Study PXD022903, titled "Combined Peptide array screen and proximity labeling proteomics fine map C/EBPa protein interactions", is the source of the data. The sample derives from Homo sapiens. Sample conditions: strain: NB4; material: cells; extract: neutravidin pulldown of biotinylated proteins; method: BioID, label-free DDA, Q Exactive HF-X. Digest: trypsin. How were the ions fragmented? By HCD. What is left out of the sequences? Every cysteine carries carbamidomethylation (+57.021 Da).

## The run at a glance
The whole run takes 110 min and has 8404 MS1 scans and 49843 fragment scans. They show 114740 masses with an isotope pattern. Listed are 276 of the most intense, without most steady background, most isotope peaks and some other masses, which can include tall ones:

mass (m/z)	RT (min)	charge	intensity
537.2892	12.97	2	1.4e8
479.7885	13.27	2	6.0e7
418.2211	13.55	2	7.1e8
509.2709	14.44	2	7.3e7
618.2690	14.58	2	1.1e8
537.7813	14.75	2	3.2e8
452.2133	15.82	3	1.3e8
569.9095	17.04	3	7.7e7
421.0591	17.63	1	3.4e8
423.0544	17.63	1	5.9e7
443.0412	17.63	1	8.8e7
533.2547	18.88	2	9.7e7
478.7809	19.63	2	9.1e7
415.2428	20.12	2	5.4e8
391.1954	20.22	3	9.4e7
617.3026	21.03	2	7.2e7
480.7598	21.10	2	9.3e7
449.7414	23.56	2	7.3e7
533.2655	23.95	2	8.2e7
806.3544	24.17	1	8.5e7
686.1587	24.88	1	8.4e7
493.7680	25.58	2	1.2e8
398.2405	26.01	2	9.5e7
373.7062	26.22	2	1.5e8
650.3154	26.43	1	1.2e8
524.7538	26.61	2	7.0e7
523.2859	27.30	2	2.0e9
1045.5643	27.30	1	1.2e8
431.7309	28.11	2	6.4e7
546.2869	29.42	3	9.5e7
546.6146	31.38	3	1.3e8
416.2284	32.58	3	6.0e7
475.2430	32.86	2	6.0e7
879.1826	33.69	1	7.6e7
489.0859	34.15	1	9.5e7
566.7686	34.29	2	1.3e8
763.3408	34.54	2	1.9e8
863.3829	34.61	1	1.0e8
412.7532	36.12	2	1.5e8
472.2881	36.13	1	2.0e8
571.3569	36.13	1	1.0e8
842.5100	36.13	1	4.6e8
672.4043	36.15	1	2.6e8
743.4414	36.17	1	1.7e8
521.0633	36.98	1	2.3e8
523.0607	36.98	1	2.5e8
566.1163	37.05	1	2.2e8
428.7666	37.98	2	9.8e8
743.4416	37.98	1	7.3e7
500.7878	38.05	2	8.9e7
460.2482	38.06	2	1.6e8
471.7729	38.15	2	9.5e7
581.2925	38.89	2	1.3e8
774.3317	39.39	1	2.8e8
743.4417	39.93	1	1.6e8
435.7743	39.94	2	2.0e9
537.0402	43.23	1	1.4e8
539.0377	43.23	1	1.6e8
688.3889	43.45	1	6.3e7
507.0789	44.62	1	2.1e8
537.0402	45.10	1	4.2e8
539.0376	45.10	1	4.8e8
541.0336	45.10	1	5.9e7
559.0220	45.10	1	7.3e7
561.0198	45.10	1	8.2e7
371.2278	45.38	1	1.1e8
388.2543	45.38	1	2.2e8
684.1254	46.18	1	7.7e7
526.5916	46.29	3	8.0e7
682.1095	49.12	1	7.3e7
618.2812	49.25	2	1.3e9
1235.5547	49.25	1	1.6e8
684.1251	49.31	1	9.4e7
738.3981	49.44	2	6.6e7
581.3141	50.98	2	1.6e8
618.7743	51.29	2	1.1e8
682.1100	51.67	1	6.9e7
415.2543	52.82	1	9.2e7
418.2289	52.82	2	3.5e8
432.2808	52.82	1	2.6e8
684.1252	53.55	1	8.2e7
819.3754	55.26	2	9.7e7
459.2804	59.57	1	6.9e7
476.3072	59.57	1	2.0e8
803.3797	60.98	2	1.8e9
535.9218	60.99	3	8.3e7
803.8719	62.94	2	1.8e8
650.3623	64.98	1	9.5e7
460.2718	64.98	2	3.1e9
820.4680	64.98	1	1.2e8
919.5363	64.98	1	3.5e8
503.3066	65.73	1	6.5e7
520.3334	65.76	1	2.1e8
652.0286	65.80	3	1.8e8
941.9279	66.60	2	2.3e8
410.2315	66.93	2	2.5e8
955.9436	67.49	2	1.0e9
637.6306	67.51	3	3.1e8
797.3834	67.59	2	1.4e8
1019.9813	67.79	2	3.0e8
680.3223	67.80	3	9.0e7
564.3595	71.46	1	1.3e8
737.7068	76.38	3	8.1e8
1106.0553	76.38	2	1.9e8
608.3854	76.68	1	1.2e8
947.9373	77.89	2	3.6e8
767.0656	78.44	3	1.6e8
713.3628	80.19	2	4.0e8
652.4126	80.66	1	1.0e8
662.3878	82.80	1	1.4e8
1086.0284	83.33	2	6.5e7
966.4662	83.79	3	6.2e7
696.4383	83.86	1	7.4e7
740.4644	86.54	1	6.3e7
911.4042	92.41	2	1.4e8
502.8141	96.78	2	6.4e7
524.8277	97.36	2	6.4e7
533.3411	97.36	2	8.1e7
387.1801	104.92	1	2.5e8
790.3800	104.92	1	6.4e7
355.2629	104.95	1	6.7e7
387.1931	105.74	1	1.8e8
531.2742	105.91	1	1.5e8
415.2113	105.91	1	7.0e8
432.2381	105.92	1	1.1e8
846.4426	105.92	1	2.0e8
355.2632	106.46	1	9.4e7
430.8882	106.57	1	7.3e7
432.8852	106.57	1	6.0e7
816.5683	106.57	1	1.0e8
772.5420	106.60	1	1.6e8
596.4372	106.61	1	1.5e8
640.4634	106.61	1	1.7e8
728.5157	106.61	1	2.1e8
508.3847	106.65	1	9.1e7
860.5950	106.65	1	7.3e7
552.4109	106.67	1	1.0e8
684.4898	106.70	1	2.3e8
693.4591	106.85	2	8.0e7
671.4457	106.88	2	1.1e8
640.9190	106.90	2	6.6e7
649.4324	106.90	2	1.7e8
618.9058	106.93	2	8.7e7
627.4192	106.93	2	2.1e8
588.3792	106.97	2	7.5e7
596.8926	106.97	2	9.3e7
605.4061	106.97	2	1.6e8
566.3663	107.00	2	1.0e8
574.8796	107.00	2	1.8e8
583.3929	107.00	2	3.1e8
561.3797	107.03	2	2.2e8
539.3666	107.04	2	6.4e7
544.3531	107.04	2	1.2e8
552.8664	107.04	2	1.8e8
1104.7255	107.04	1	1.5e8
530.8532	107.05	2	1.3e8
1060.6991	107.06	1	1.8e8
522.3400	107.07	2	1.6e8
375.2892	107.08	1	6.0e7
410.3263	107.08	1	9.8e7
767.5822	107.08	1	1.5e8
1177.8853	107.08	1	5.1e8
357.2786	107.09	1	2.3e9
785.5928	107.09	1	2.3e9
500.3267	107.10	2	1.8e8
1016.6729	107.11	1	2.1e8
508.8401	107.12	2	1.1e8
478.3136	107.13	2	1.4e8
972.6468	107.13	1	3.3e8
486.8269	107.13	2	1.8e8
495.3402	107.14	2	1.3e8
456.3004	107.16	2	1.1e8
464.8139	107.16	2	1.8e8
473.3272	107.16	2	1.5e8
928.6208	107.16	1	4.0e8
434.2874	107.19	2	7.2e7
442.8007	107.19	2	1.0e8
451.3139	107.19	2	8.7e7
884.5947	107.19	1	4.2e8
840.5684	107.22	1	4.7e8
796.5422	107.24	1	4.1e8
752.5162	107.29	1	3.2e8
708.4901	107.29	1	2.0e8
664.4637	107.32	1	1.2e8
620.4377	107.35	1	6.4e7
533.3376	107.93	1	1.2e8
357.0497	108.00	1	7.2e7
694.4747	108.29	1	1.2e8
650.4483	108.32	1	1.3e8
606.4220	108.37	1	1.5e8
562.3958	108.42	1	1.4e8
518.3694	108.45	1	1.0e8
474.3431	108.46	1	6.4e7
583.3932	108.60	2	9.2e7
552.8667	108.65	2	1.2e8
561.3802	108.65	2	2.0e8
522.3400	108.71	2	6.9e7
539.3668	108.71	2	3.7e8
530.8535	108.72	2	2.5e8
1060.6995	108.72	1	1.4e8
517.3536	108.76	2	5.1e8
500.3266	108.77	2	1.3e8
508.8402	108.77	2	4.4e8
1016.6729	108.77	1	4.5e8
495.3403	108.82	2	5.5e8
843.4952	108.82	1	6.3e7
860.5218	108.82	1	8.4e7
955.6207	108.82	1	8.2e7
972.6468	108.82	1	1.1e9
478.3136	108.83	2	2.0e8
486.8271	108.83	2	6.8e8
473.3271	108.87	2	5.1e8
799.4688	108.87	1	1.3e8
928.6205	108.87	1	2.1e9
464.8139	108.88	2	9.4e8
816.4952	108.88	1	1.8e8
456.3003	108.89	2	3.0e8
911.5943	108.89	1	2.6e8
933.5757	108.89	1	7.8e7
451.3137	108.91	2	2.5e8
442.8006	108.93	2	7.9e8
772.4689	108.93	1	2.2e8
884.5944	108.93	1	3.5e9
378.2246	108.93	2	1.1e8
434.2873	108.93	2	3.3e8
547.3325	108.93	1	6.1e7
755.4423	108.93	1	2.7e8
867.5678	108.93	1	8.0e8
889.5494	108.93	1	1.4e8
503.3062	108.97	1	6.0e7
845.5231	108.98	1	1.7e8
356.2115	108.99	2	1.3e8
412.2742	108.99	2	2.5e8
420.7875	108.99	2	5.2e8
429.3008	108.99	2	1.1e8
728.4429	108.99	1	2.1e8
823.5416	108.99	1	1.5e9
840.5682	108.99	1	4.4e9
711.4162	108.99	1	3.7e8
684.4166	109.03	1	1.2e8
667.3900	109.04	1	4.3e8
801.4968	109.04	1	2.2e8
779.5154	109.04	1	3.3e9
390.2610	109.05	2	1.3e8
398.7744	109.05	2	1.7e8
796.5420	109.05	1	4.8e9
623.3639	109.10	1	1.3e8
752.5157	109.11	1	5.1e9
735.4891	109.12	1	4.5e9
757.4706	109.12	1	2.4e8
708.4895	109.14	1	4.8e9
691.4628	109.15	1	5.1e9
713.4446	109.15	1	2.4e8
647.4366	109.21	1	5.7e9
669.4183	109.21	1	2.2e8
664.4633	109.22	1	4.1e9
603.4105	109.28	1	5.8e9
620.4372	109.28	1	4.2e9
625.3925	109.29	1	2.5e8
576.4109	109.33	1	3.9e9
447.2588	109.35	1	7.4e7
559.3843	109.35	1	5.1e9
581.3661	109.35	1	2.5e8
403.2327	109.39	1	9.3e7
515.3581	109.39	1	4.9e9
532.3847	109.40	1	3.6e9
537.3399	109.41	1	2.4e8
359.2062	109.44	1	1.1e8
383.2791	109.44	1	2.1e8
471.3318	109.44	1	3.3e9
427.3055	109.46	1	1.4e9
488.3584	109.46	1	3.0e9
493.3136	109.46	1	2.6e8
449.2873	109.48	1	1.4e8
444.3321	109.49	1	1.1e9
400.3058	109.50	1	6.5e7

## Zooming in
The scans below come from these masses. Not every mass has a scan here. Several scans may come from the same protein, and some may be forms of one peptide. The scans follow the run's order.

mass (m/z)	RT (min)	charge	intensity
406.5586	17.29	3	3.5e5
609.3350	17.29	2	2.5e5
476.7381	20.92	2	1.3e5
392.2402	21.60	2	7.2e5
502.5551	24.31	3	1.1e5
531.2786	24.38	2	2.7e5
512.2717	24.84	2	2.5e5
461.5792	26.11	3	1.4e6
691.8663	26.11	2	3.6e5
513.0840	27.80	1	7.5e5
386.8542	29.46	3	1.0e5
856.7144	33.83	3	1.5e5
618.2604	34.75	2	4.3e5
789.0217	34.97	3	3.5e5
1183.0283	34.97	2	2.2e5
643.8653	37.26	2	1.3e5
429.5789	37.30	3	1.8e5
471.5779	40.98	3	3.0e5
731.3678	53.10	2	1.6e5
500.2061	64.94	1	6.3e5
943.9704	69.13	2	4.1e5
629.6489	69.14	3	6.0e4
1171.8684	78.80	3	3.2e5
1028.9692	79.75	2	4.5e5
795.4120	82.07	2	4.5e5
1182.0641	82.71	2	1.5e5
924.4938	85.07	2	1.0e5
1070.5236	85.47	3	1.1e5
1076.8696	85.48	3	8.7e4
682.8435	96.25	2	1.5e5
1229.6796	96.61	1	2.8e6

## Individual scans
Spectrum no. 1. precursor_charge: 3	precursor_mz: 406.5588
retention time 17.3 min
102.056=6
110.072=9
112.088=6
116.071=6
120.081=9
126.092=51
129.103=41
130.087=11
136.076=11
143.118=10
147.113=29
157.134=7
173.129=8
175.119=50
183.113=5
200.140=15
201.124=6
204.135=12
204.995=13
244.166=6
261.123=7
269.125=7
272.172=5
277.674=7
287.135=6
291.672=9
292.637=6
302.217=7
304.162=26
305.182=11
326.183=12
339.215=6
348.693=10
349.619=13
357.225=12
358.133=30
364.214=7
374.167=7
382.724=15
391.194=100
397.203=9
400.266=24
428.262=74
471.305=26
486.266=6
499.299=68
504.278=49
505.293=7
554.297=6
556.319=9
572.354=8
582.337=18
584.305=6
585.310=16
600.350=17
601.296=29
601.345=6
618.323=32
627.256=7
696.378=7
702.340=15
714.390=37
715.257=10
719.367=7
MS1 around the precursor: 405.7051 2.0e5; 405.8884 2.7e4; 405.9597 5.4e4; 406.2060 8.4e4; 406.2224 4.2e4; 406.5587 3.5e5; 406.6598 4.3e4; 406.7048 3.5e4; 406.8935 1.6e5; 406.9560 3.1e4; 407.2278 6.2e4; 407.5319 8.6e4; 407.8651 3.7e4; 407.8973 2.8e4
Assignment: RISAATNLSER
Posterior probability: 99%
Peak identities: 175.119 (y1 +R); 304.162 (y2 +E); 391.194 (y3 +S); 504.278 (y4 +L); 618.323 (y5 +N); 719.367 (y6 +T); 357.225 (b3 +RIS); 428.262 (b4 +A); 499.299 (b5 +A); 600.350 (b6 +T); 714.390 (b7 +N); 287.135 (y2-NH3); 374.167 (y3-NH3); 486.266 (y4-H2O); 601.296 (y5-NH3); 702.340 (y6-NH3); 339.215 (b3-H2O); 582.337 (b6-H2O); 291.672 (b6-H2O++); 696.378 (b7-H2O); 348.693 (b7-H2O++); 400.266 (a4); 471.305 (a5); 572.354 (a6); 173.129 (internal-IS-CO); 183.113 (internal-IS-H2O); 201.124 (internal-IS); 102.056 (Imm-E); 112.088 (Imm-R-NH3)

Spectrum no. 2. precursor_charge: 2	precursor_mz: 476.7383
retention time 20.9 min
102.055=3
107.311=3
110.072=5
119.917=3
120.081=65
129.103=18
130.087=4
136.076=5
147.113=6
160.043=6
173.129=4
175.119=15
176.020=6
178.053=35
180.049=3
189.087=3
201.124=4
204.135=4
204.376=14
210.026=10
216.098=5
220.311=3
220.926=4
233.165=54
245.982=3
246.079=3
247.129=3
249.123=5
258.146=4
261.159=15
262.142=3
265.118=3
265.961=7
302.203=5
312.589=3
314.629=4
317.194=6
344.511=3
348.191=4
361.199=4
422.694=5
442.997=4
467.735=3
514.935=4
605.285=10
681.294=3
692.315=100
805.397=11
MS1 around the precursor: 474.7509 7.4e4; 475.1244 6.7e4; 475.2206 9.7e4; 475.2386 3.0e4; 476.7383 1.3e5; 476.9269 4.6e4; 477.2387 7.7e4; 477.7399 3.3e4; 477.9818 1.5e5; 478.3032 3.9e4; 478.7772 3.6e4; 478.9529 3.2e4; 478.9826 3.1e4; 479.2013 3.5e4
Assignment: FLSQCAAR
Posterior probability: 70%
Peak identities: 175.119 (y1 +R); 317.194 (y3 +AA); 605.285 (y5 +QC); 692.315 (y6 +S); 805.397 (y7 +L); 261.159 (b2 +FL); 348.191 (b3 +S); 233.165 (a2); 467.735 (prec-H2O++); 173.129 (internal-LS-CO); 201.124 (internal-LS); 216.098 (internal-SQ); 120.081 (Imm-F)

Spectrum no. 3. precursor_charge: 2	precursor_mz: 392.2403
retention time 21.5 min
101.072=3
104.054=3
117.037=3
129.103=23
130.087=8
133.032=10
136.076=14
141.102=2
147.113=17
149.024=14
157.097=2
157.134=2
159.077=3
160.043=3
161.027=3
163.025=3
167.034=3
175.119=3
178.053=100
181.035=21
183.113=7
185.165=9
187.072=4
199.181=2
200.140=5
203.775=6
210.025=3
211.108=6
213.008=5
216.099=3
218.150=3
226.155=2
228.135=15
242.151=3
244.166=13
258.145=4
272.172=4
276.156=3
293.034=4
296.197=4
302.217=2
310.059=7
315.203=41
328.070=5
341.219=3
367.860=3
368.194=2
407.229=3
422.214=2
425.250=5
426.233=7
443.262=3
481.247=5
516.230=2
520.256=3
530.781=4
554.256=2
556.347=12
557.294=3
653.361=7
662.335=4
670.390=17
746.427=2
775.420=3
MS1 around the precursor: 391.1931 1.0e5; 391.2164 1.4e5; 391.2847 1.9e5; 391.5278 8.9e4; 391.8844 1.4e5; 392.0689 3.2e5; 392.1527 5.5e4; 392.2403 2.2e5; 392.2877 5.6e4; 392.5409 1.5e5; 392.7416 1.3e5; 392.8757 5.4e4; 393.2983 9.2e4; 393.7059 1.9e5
Assignment: LNIQPAK
Posterior probability: 99%
Peak identities: 147.113 (y1 +K); 218.150 (y2 +A); 315.203 (y3 +P); 443.262 (y4 +Q); 556.347 (y5 +I); 670.390 (y6 +N); 228.135 (b2 +LN); 341.219 (b3 +I); 129.103 (y1-H2O); 130.087 (y1-NH3); 425.250 (y4-H2O); 426.233 (y4-NH3); 653.361 (y6-NH3); 211.108 (b2-NH3); 200.140 (a2); 101.072 (Imm-Q)

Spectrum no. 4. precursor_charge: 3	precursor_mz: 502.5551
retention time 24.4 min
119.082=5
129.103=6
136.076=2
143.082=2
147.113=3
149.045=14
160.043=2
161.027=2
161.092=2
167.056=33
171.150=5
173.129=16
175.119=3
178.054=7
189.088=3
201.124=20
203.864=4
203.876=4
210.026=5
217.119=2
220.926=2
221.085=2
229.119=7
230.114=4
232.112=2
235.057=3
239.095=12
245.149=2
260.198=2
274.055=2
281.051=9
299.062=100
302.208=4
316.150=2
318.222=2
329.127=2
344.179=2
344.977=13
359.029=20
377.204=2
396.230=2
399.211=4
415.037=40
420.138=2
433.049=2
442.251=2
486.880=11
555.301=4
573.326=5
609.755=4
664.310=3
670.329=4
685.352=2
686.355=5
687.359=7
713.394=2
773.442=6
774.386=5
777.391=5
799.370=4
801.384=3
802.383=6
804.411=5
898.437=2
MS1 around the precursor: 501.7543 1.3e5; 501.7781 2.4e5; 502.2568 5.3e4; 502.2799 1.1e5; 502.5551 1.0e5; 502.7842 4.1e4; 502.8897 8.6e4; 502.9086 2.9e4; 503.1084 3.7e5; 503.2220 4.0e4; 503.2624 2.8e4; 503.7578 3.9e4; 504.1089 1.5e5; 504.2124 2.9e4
Assignment: TSVCCVEDGVSHR
Posterior probability: 90%
Peak identities: 175.119 (y1 +R); 399.211 (y3 +SH); 555.301 (y5 +GV); 670.329 (y6 +D); 799.370 (y7 +E); 898.437 (y8 +V); 609.755 (y10++ +CC); 189.088 (b2 +TS); 161.092 (a2)

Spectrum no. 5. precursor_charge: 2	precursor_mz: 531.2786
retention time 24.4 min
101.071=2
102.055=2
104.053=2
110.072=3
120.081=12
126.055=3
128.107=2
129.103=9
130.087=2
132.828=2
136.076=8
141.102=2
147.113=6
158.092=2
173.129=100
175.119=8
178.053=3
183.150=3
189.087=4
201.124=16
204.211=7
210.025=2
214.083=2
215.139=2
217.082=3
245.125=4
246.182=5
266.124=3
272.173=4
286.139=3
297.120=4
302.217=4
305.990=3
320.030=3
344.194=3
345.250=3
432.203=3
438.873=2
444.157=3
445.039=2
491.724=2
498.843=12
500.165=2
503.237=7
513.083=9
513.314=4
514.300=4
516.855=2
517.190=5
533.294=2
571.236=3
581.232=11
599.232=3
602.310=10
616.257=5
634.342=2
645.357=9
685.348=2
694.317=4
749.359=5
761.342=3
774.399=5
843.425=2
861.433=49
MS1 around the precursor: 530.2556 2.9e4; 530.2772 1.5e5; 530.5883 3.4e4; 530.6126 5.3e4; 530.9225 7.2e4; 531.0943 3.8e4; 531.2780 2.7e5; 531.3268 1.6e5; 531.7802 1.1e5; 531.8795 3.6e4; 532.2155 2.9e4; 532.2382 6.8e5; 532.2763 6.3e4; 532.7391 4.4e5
Assignment: SISEDNAVVK
Posterior probability: 99%
Peak identities: 147.113 (y1 +K); 246.182 (y2 +V); 345.250 (y3 +V); 645.357 (y6 +DNA); 774.399 (y7 +E); 861.433 (y8 +S); 201.124 (b2 +SI); 129.103 (y1-H2O); 130.087 (y1-NH3); 843.425 (y8-H2O); 173.129 (a2); 189.087 (internal-SE-CO); 217.082 (internal-SE); 102.055 (Imm-E)

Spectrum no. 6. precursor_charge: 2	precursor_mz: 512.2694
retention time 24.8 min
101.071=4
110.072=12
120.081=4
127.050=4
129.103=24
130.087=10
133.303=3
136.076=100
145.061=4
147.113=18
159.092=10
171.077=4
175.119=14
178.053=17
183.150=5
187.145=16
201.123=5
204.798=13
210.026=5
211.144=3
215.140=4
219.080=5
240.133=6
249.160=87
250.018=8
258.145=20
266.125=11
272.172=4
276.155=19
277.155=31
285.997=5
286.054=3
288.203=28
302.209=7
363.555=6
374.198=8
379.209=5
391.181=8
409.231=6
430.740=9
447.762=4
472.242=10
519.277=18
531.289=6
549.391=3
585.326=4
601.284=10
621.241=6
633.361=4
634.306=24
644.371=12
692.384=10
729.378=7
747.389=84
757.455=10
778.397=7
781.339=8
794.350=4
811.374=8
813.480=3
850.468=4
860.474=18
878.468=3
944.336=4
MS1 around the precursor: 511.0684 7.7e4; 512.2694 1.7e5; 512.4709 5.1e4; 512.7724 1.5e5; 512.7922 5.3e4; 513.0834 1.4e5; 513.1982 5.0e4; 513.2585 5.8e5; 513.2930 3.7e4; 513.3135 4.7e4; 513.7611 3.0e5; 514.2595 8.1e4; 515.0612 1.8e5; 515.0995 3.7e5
Assignment: YLLDKDEK
Posterior probability: 90%
Peak identities: 147.113 (y1 +K); 276.155 (y2 +E); 391.181 (y3 +D); 519.277 (y4 +K); 634.306 (y5 +D); 747.389 (y6 +L); 374.198 (y6++); 860.474 (y7 +L); 430.740 (y7++); 277.155 (b2 +YL); 633.361 (b5 +LDK); 129.103 (y1-H2O); 130.087 (y1-NH3); 258.145 (y2-H2O); 729.378 (y6-H2O); 249.160 (a2); 472.242 (internal-LDKD); 136.076 (Imm-Y)

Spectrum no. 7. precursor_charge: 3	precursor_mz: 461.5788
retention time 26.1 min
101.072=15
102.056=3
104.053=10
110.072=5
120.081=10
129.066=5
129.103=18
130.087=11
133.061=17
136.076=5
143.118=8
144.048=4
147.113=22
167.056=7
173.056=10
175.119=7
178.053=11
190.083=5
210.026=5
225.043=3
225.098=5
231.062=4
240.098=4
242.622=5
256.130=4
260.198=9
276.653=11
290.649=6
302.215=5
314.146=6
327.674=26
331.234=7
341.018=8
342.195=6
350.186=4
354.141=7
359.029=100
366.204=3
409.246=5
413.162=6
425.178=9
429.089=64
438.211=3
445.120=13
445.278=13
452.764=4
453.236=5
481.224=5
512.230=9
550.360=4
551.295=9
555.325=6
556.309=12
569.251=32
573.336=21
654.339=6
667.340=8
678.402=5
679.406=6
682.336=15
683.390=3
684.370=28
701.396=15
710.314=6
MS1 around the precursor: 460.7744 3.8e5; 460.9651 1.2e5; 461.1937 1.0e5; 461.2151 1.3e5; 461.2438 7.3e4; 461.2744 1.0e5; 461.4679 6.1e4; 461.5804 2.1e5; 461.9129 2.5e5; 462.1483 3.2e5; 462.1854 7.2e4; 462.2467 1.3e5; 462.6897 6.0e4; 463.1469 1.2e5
Assignment: MSHGVGLQQNALK
Posterior probability: 99%
Peak identities: 147.113 (y1 +K); 260.198 (y2 +L); 331.234 (y3 +A); 445.278 (y4 +N); 573.336 (y5 +Q); 701.396 (y6 +Q); 413.162 (b4); 512.230 (b5 +V); 569.251 (b6 +G); 682.336 (b7 +L); 129.103 (y1-H2O); 130.087 (y1-NH3); 556.309 (y5-NH3); 684.370 (y6-NH3); 654.339 (a7); 314.146 (internal-QNA); 101.072 (Imm-Q); 104.053 (Imm-M); 110.072 (Imm-H)

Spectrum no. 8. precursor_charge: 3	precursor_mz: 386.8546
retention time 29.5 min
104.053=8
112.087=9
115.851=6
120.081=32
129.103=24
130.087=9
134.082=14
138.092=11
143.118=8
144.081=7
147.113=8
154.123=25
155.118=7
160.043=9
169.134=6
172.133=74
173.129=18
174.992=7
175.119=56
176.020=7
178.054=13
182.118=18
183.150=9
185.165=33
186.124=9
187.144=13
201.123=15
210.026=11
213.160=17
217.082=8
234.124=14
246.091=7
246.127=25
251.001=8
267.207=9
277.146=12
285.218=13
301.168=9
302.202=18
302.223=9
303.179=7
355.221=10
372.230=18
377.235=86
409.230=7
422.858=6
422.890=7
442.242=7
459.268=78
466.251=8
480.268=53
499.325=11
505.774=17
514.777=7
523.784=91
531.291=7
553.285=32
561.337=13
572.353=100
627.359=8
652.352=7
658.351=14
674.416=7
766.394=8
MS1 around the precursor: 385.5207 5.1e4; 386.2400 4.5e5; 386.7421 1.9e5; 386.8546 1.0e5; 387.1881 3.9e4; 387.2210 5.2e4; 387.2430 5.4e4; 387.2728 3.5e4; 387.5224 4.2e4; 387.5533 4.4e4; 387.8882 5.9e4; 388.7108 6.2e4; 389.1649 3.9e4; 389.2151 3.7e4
Assignment: NFMNVSGPHR
Posterior probability: 99%
Peak identities: 175.119 (y1 +R); 409.230 (y3 +PH); 466.251 (y4 +G); 553.285 (y5 +S); 277.146 (y5++); 652.352 (y6 +V); 766.394 (y7 +N); 234.124 (a2); 104.053 (Imm-M); 112.087 (Imm-R-NH3); 120.081 (Imm-F)

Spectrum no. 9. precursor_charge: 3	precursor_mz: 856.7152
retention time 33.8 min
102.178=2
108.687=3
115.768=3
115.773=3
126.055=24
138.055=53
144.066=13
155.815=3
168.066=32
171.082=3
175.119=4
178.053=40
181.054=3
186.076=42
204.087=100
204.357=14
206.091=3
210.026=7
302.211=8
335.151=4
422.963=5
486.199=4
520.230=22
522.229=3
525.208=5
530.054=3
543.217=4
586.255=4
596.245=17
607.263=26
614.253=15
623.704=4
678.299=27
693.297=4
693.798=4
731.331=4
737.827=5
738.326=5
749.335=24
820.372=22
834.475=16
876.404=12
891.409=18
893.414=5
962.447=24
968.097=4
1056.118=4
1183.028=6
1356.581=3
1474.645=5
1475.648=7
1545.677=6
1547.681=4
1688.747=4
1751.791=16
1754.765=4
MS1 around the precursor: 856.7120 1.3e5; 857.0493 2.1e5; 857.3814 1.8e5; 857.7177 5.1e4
Assignment: ADGGGAGGAPASSSSSSVAAAAASGQCR and O-linked sugar of composition HexNAc1 (+203.079 Da), position not fixed by the fragments
Posterior probability: 90%
Peak identities: 175.119 (y1 +R); 335.151 (y2 +C); 520.230 (y4 +GQ); 607.263 (y5 +S); 678.299 (y6 +A); 749.335 (y7 +A); 820.372 (y8 +A); 891.409 (y9 +A); 962.447 (y10 +A); 1751.791 (y19); 876.404 (y19++); 486.199 (b7); 543.217 (b8 +G); 614.253 (b9 +A); 1474.645 (b19); 1545.677 (b20 +A); 731.331 (y7-H2O); 525.208 (b8-H2O); 596.245 (b9-H2O); 693.297 (b10-H2O); 586.255 (a9); 138.055 (ox HexNAc fragment); 144.066 (ox HexNAc fragment); 168.066 (ox HexNAc-2H2O); 186.076 (ox HexNAc-H2O); 204.087 (ox HexNAc); 1183.028 (Y0++); 1475.648 (b19 M+1)

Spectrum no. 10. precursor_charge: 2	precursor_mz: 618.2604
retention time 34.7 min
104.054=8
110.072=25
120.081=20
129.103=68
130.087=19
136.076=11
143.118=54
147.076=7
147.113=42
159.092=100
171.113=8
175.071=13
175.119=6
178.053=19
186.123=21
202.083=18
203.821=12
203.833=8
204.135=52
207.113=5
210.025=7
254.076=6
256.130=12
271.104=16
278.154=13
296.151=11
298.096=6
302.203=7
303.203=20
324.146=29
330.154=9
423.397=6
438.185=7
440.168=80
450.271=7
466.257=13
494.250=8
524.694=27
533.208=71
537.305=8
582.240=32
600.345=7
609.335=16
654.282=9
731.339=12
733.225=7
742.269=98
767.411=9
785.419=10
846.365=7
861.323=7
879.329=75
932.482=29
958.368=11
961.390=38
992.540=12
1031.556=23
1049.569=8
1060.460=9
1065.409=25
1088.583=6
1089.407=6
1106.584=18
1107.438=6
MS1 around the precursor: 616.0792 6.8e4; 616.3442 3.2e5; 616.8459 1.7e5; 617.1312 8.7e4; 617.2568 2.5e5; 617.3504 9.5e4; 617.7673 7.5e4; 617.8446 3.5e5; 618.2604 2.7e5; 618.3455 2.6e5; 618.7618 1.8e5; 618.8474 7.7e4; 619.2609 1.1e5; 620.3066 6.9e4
Assignment: GIWHCGSCMK
Posterior probability: 99%
Peak identities: 147.113 (y1 +K); 278.154 (y2 +M); 438.185 (y3 +C); 582.240 (y5 +GS); 742.269 (y6 +C); 879.329 (y7 +H); 440.168 (y7++); 1065.409 (y8 +W); 533.208 (y8++); 171.113 (b2 +GI); 494.250 (b4 +WH); 654.282 (b5 +C); 958.368 (b8 +GSC); 1089.407 (b9 +M); 129.103 (y1-H2O); 130.087 (y1-NH3); 861.323 (y7-H2O); 524.694 (y8-NH3++); 143.118 (a2); 466.257 (a4); 296.151 (internal-WH-CO); 298.096 (internal-HC); 324.146 (internal-WH); 104.054 (Imm-M); 110.072 (Imm-H); 159.092 (Imm-W)

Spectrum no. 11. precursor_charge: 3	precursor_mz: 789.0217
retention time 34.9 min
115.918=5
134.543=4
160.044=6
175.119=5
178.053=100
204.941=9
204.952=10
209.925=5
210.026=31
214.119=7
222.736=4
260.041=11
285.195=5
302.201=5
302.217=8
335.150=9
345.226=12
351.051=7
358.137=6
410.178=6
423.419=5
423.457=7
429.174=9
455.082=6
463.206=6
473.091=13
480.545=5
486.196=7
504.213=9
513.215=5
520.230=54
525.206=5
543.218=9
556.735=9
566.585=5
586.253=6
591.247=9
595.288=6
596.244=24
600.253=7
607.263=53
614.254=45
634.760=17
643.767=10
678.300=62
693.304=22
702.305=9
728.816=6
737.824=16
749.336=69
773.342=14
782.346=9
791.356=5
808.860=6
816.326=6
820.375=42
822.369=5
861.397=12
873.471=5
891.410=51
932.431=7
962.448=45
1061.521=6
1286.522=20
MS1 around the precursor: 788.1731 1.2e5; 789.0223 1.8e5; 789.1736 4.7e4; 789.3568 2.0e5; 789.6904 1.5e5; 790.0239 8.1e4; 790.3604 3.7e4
Assignment: ADGGGAGGAPASSSSSSVAAAAASGQCR
Posterior probability: 99%
Peak identities: 175.119 (y1 +R); 335.150 (y2 +C); 463.206 (y3 +Q); 520.230 (y4 +G); 607.263 (y5 +S); 678.300 (y6 +A); 749.336 (y7 +A); 820.375 (y8 +A); 891.410 (y9 +A); 962.448 (y10 +A); 1061.521 (y11 +V); 358.137 (b5); 429.174 (b6 +A); 486.196 (b7 +G); 543.218 (b8 +G); 614.254 (b9 +A); 782.346 (b11 +PA); 525.206 (b8-H2O); 596.244 (b9-H2O); 693.304 (b10-H2O); 1286.522 (b17-H2O); 214.119 (internal-AAA)

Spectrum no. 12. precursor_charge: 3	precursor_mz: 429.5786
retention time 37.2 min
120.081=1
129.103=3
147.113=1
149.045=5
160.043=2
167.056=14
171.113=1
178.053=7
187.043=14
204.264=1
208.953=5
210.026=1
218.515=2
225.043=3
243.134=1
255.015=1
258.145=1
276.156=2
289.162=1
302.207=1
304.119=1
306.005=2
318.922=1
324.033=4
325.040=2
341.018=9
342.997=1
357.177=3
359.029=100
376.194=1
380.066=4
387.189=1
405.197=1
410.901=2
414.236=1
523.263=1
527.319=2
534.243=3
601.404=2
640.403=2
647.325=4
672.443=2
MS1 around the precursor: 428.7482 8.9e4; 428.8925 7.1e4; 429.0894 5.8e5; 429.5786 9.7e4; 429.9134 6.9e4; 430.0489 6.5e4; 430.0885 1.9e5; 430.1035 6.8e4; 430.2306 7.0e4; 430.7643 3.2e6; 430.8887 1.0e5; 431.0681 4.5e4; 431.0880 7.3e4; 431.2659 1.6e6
Assignment: VKGEILLEEEK
Posterior probability: 90%
Peak identities: 147.113 (y1 +K); 276.156 (y2 +E); 405.197 (y3 +E); 534.243 (y4 +E); 647.325 (y5 +L); 414.236 (b4); 527.319 (b5 +I); 640.403 (b6 +L); 129.103 (y1-H2O); 258.145 (y2-H2O); 387.189 (y3-H2O)

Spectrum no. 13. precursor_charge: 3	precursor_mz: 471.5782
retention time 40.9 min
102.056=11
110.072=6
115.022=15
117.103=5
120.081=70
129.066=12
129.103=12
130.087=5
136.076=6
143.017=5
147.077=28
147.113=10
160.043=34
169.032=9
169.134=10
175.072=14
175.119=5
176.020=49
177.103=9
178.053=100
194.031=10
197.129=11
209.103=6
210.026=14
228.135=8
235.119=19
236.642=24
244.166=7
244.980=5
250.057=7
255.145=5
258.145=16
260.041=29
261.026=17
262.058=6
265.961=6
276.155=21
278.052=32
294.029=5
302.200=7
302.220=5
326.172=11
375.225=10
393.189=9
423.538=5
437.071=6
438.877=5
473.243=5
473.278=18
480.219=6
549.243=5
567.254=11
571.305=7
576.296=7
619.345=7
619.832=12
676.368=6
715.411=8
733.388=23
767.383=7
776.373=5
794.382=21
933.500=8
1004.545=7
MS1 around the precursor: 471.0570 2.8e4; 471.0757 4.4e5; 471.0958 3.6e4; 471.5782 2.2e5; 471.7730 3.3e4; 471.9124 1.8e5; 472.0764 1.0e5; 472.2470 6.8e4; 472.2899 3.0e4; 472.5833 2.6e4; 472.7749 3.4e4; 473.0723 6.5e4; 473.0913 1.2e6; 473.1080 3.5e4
Assignment: SSPHASLGGFPVEK
Posterior probability: 99%
Peak identities: 147.113 (y1 +K); 276.155 (y2 +E); 375.225 (y3 +V); 236.642 (y4++ +P); 619.345 (y5 +F); 676.368 (y6 +G); 733.388 (y7 +G); 933.500 (y9 +SL); 1004.545 (y10 +A); 571.305 (y11++ +H); 619.832 (y12++ +P); 175.072 (b2 +SS); 480.219 (b5 +PHA); 567.254 (b6 +S); 794.382 (b9 +LGG); 129.103 (y1-H2O); 130.087 (y1-NH3); 258.145 (y2-H2O); 549.243 (b6-H2O); 776.373 (b9-H2O); 147.077 (a2); 228.135 (internal-LGG); 326.172 (internal-PVE); 393.189 (internal-SPHA); 473.243 (internal-FPVE); 102.056 (Imm-E); 110.072 (Imm-H); 120.081 (Imm-F)

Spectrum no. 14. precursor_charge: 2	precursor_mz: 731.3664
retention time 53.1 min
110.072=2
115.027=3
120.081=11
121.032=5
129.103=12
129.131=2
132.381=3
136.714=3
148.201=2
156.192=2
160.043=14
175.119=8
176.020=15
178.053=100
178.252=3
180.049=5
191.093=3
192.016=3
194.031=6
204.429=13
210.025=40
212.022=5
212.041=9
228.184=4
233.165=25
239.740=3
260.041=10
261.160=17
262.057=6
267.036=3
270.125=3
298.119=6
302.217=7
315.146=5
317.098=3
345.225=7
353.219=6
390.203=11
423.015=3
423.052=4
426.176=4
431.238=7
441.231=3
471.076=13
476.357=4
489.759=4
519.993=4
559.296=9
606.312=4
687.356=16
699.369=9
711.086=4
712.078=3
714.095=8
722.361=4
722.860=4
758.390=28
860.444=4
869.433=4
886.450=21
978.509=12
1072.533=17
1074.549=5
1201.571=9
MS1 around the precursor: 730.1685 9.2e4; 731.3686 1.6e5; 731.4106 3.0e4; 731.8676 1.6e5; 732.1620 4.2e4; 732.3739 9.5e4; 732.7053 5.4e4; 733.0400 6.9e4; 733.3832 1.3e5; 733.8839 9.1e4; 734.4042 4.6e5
Assignment: FLEWQAQQQQR
Posterior probability: 99%
Peak identities: 175.119 (y1 +R); 431.238 (y3 +QQ); 559.296 (y4 +Q); 687.356 (y5 +Q); 758.390 (y6 +A); 886.450 (y7 +Q); 1072.533 (y8 +W); 1201.571 (y9 +E); 261.160 (b2 +FL); 390.203 (b3 +E); 233.165 (a2); 722.361 (prec-H2O++); 120.081 (Imm-F); 722.860 (prec-H2O++ M+1)

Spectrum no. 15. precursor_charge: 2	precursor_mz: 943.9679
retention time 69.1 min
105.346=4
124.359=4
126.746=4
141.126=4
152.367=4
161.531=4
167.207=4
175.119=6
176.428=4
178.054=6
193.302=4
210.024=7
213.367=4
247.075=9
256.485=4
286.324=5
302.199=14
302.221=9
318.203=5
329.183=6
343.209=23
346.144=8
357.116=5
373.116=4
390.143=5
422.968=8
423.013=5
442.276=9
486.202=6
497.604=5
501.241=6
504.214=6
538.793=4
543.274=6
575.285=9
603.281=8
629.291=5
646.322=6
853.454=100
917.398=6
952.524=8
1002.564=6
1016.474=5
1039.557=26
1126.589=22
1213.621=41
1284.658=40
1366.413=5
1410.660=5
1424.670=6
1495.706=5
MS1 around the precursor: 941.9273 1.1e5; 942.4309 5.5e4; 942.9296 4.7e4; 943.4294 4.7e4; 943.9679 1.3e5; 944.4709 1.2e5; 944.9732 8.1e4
Assignment: MDVSGLASSSVPANEVPAR
Posterior probability: 99%
Peak identities: 175.119 (y1 +R); 343.209 (y3 +PA); 442.276 (y4 +V); 853.454 (y8); 952.524 (y9 +V); 1039.557 (y10 +S); 1126.589 (y11 +S); 1213.621 (y12 +S); 1284.658 (y13 +A); 247.075 (b2 +MD); 346.144 (b3 +V); 603.281 (b6 +SGL); 917.398 (b10-H2O); 1016.474 (b11-H2O); 575.285 (a6); 329.183 (internal-SGLA)

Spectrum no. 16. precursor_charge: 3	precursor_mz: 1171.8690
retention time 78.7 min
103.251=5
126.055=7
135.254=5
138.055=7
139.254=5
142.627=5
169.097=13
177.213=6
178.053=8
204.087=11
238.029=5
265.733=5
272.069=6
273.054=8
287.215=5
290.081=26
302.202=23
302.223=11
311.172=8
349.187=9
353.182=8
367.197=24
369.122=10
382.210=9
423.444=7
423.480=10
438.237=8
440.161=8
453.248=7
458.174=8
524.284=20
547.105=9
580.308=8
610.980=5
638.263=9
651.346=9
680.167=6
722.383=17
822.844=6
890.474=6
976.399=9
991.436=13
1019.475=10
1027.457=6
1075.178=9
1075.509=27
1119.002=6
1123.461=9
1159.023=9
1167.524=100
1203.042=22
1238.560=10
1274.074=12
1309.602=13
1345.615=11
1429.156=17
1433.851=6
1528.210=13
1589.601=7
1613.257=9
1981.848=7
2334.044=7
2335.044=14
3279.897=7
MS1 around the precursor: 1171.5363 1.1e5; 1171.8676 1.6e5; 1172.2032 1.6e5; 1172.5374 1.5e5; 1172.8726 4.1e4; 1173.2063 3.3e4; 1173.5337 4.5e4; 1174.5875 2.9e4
Assignment: ECPAPTPAAAAAAPPSAPALGYGYHFGNGYYSCR as its M+1 isotope
Posterior probability: 90%
Peak identities: 976.399 (y8); 1123.461 (y9 +F); 1981.848 (y17); 991.436 (y17++); 1119.002 (y20++ +PSA); 2334.044 (y21 +P); 1167.524 (y21++); 1203.042 (y22++ +A); 1238.560 (y23++ +A); 1274.074 (y24++ +A); 1309.602 (y25++ +A); 1429.156 (y28++ +PAA); 1528.210 (y30++ +PT); 1075.178 (y32+++ +PA); 290.081 (b2 +EC); 458.174 (b4 +PA); 1159.023 (y21-NH3++); 272.069 (b2-H2O); 369.122 (b3-H2O); 440.161 (b4-H2O); 638.263 (b6-H2O); 1345.615 (b28-H2O++); 169.097 (internal-PA); 311.172 (internal-PAAA); 353.182 (internal-APPS); 367.197 (internal-PAPT); 382.210 (internal-PAAAA); 438.237 (internal-PTPAA); 453.248 (internal-PAAAAA); 1075.509 (y32+++ M+1); 2335.044 (y21 M+1)

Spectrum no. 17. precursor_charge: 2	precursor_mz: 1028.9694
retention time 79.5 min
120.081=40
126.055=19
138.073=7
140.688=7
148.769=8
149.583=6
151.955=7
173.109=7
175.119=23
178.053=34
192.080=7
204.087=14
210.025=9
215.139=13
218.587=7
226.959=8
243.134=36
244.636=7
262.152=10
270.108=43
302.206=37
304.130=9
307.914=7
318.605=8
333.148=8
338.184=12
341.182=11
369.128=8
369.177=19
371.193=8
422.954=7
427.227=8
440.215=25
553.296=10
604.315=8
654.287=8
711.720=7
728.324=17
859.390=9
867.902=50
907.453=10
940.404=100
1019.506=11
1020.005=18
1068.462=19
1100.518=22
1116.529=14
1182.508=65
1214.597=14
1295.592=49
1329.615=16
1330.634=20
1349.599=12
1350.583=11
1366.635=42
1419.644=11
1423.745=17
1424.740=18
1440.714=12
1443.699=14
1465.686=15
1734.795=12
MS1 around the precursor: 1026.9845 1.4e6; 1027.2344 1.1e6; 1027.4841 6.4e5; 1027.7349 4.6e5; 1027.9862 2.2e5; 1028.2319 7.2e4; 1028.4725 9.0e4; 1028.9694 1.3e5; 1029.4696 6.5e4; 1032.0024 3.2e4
Assignment: SSFPGDVALNQPDMCVYR as its M+1 isotope
Posterior probability: 99%
Peak identities: 175.119 (y1 +R); 338.184 (y2 +Y); 728.324 (y5 +MCV); 940.404 (y7 +PD); 1068.462 (y8 +Q); 1182.508 (y9 +N); 1295.592 (y10 +L); 1366.635 (y11 +A); 1465.686 (y12 +V); 1734.795 (y15 +PGD); 867.902 (y15++); 1116.529 (b11); 1349.599 (y11-NH3); 859.390 (y15-NH3++); 304.130 (b3-H2O); 270.108 (internal-PGD); 369.177 (internal-PGDV); 427.227 (internal-ALNQ); 440.215 (internal-PGDVA); 553.296 (internal-PGDVAL); 120.081 (Imm-F)

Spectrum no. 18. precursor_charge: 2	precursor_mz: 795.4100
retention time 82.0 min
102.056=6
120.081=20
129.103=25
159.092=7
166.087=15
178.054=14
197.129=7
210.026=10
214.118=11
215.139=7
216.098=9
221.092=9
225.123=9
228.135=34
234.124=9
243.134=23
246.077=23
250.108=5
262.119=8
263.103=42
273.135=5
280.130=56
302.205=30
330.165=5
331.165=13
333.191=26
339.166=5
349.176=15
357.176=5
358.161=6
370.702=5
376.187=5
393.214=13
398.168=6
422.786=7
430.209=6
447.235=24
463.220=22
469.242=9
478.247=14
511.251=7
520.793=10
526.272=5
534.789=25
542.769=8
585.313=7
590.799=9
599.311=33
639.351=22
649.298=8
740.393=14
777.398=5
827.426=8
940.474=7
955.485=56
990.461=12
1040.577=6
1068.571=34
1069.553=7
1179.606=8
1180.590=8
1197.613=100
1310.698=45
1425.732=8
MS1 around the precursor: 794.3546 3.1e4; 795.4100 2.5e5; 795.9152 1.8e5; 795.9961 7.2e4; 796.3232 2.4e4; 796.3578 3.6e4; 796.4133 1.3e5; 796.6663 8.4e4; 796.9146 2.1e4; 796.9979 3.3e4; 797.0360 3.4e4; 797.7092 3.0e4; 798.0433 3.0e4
Assignment: KPANDITSQLEINF
Posterior probability: 99%
Peak identities: 166.087 (y1 +F); 280.130 (y2 +N); 393.214 (y3 +I); 639.351 (b6); 740.393 (b7 +T); 370.702 (b7++); 827.426 (b8 +S); 955.485 (b9 +Q); 478.247 (b9++); 1068.571 (b10 +L); 534.789 (b10++); 1197.613 (b11 +E); 599.311 (b11++); 1310.698 (b12 +I); 262.119 (y2-H2O); 263.103 (y2-NH3); 376.187 (y3-NH3); 469.242 (b9-H2O++); 1180.590 (b11-NH3); 590.799 (b11-NH3++); 1040.577 (a10); 197.129 (internal-IT-H2O); 215.139 (internal-IT); 216.098 (internal-SQ); 225.123 (internal-LE-H2O); 228.135 (internal-IN); 243.134 (internal-LE); 330.165 (internal-DIT); 339.166 (internal-EIN-H2O); 357.176 (internal-EIN); 398.168 (internal-PAND); 511.251 (internal-PANDI); 102.056 (Imm-E); 120.081 (Imm-F)

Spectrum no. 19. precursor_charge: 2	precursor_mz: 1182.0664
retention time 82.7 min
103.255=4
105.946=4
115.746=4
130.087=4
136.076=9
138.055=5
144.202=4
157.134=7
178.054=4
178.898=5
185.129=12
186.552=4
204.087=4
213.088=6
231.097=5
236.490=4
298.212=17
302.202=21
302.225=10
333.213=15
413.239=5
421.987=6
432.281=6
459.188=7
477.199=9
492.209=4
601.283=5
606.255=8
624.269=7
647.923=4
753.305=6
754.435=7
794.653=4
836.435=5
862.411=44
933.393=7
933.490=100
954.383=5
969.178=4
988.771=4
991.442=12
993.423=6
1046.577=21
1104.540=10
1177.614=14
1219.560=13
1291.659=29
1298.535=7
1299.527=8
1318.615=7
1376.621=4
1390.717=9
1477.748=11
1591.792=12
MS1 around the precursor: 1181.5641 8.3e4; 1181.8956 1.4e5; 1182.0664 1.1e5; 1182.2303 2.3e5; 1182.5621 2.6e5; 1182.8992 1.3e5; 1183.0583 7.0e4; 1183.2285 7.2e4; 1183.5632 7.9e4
Assignment: ETYTFENSVNMLPSSTEVSVK as its M+1 isotope
Posterior probability: 99%
Peak identities: 333.213 (y3 +SVK); 432.281 (y4 +V); 836.435 (y8); 933.490 (y9 +P); 1046.577 (y10 +L); 1177.614 (y11 +M); 1291.659 (y12 +N); 1390.717 (y13 +V); 1477.748 (y14 +S); 1591.792 (y15 +N); 231.097 (b2 +ET); 130.087 (y1-NH3); 213.088 (b2-H2O); 477.199 (b4-H2O); 624.269 (b5-H2O); 753.305 (b6-H2O); 954.383 (b8-H2O); 1298.535 (b11-H2O); 1299.527 (b11-NH3); 492.209 (internal-TFEN); 601.283 (internal-PSSTEV); 136.076 (Imm-Y)

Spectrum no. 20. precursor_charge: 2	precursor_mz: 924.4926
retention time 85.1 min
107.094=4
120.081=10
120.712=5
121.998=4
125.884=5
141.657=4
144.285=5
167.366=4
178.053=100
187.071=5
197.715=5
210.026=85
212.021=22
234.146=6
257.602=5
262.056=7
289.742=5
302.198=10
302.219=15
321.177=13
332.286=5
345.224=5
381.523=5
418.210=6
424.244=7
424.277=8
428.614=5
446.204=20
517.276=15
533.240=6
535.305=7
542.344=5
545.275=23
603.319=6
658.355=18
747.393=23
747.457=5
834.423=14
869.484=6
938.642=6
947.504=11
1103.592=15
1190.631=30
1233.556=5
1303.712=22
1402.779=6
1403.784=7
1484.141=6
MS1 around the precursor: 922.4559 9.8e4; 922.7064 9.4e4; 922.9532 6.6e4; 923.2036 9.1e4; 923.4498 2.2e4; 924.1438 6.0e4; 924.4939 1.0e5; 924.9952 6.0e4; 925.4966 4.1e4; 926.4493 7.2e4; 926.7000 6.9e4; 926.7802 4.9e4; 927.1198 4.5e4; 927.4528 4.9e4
Assignment: PSGGFVISGVLSPDTISSK
Posterior probability: 99%
Peak identities: 234.146 (y2 +SK); 321.177 (y3 +S); 535.305 (y5 +TI); 747.393 (y7 +PD); 834.423 (y8 +S); 947.504 (y9 +L); 1103.592 (y11 +GV); 1190.631 (y12 +S); 1303.712 (y13 +I); 1402.779 (y14 +V); 446.204 (b5); 545.275 (b6 +V); 658.355 (b7 +I); 418.210 (a5); 517.276 (a6); 120.081 (Imm-F); 1403.784 (y14 M+1)

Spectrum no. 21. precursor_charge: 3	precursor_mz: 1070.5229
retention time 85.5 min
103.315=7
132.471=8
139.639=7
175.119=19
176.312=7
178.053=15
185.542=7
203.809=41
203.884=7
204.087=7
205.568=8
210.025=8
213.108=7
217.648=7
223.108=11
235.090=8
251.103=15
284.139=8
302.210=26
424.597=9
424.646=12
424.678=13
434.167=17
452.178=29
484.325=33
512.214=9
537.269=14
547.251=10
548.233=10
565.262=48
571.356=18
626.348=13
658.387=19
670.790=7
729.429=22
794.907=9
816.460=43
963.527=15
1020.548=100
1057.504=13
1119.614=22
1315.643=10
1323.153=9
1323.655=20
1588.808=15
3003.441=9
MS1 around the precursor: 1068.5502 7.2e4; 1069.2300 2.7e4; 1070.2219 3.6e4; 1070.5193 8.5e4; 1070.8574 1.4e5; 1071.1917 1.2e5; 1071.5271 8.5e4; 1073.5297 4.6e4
Assignment: SYSNIPVTSLQGMNEGPNNSVGFSASSPVLR
Posterior probability: 90%
Peak identities: 175.119 (y1 +R); 484.325 (y4 +PVL); 571.356 (y5 +S); 658.387 (y6 +S); 729.429 (y7 +A); 816.460 (y8 +S); 963.527 (y9 +F); 1020.548 (y10 +G); 1119.614 (y11 +V); 1588.808 (y16); 794.907 (y16++); 1323.153 (y26++); 251.103 (b2 +SY); 452.178 (b4 +SN); 565.262 (b5 +I); 434.167 (b4-H2O); 547.251 (b5-H2O); 548.233 (b5-NH3); 223.108 (a2); 537.269 (a5); 626.348 (internal-PVTSLQ); 1323.655 (y26++ M+1)

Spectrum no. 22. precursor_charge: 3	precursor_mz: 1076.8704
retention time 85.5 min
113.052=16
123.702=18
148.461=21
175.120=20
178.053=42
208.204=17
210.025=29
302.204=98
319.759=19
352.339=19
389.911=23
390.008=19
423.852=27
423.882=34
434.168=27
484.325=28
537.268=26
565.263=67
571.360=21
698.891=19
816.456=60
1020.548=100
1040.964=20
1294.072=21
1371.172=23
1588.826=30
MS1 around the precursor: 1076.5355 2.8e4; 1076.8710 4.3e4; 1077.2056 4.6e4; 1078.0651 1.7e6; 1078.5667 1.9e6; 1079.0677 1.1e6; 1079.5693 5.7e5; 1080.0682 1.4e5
Assignment: SYSNIPVTSLQGM(+15.99)NEGPNNSVGFSASSPVLR as its M+3 isotope
Posterior probability: 50%
Peak identities: 175.120 (y1 +R); 484.325 (y4 +PVL); 571.360 (y5 +S); 816.456 (y8 +SAS); 1020.548 (y10 +GF); 1588.826 (y16); 565.263 (b5); 434.168 (b4-H2O); 537.268 (a5)

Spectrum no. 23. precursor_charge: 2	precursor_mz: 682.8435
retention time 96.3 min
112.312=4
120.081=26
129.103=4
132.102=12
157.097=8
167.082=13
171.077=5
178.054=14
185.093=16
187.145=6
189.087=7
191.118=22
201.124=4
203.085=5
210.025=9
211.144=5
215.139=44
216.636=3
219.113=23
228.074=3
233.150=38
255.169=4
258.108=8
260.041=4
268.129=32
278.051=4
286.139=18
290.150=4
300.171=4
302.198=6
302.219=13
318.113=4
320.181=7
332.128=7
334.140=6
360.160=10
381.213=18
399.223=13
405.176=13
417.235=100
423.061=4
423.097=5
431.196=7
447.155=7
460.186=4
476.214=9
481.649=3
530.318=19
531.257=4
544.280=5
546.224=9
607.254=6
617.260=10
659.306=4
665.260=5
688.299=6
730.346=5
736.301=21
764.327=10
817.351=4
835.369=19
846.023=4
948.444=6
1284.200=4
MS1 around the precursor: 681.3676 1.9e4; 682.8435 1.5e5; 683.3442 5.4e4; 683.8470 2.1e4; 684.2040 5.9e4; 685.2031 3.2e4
Assignment: AFADAMEVIPSTL
Posterior probability: 99%
Peak identities: 132.102 (y1 +L); 233.150 (y2 +T); 320.181 (y3 +S); 417.235 (y4 +P); 530.318 (y5 +I); 219.113 (b2 +AF); 290.150 (b3 +A); 405.176 (b4 +D); 476.214 (b5 +A); 607.254 (b6 +M); 736.301 (b7 +E); 835.369 (b8 +V); 948.444 (b9 +I); 215.139 (y2-H2O); 399.223 (y4-H2O); 817.351 (b8-H2O); 191.118 (a2); 157.097 (internal-PS-CO); 167.082 (internal-PS-H2O); 171.077 (internal-ST-H2O); 185.093 (internal-PS); 189.087 (internal-ST); 203.085 (internal-AM); 211.144 (internal-IP); 258.108 (internal-ADA); 268.129 (internal-PST-H2O); 286.139 (internal-PST); 318.113 (internal-DAM); 332.128 (internal-AME); 334.140 (internal-FAD); 360.160 (internal-MEV); 431.196 (internal-AMEV); 447.155 (internal-DAME); 120.081 (Imm-F)

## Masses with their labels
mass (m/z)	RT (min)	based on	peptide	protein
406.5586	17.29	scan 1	RISAATNLSER	HOXD13
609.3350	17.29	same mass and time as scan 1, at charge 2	RISAATNLSER	HOXD13
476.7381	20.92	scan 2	FLSQCAAR (uncertain)	IRAG2, if the peptide is right
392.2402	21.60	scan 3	LNIQPAK	NCOA1
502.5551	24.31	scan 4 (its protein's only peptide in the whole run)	TSVCCVEDGVSHR	ACTR8 (rests on one peptide)
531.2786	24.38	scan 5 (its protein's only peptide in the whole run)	SISEDNAVVK	UTP20 (rests on one peptide)
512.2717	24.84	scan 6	YLLDKDEK	NCOA1
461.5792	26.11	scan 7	MSHGVGLQQNALK	HOXD13
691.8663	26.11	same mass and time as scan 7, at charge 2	MSHGVGLQQNALK	HOXD13
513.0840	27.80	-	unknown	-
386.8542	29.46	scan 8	NFMNVSGPHR	CHD9
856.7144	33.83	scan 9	ADGGGAGGAPASSSSSSVAAAAASGQCR with O-linked sugar of composition HexNAc1 (+203.079 Da); the site is not settled	HOXD13
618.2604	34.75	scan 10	GIWHCGSCMK	RPL37A
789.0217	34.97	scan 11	ADGGGAGGAPASSSSSSVAAAAASGQCR	HOXD13
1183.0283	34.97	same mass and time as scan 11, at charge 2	ADGGGAGGAPASSSSSSVAAAAASGQCR	HOXD13
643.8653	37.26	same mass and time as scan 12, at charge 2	VKGEILLEEEK	RIF1
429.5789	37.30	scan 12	VKGEILLEEEK	RIF1
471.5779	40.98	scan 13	SSPHASLGGFPVEK	HOXD13
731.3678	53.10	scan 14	FLEWQAQQQQR	MNT
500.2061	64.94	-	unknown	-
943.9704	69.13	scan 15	MDVSGLASSSVPANEVPAR	HOXD13
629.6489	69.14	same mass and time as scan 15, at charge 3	MDVSGLASSSVPANEVPAR	HOXD13
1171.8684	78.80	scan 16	ECPAPTPAAAAAAPPSAPALGYGYHFGNGYYSCR as its M+1 isotope	HOXD13
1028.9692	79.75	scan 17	SSFPGDVALNQPDMCVYR as its M+1 isotope	HOXD13
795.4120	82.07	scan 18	KPANDITSQLEINF	SERBP1 (or a close relative)
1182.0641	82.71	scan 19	ETYTFENSVNMLPSSTEVSVK as its M+1 isotope	CENPC
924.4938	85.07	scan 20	PSGGFVISGVLSPDTISSK	CENPC
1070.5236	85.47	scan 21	SYSNIPVTSLQGMNEGPNNSVGFSASSPVLR	NCOA1
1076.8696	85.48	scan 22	SYSNIPVTSLQGM(+15.99)NEGPNNSVGFSASSPVLR as its M+3 isotope (uncertain)	NCOA1, if the peptide is right
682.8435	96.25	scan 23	AFADAMEVIPSTL	CCT4
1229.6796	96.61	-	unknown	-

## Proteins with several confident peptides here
- Scans 1, 7, 9, 11, 13, 15, 16 and 17: 7 peptides of Homeobox protein Hox-D13 (HOXD13, P35453). These scans cover residues 14-41, 106-166, 168-186, 257-274 and 308-318 of its 343 residues.
- Scans 3, 6 and 21: 3 peptides of Nuclear receptor coactivator 1 (NCOA1, Q15788). These scans cover residues 532-562, 573-579 and 751-758 of its 1441 residues. Scan 22 may belong here too.
- Scans 19 and 20: 2 peptides of Centromere protein C (CENPC, Q03188). These scans cover residues 182-202 and 762-780 of its 943 residues.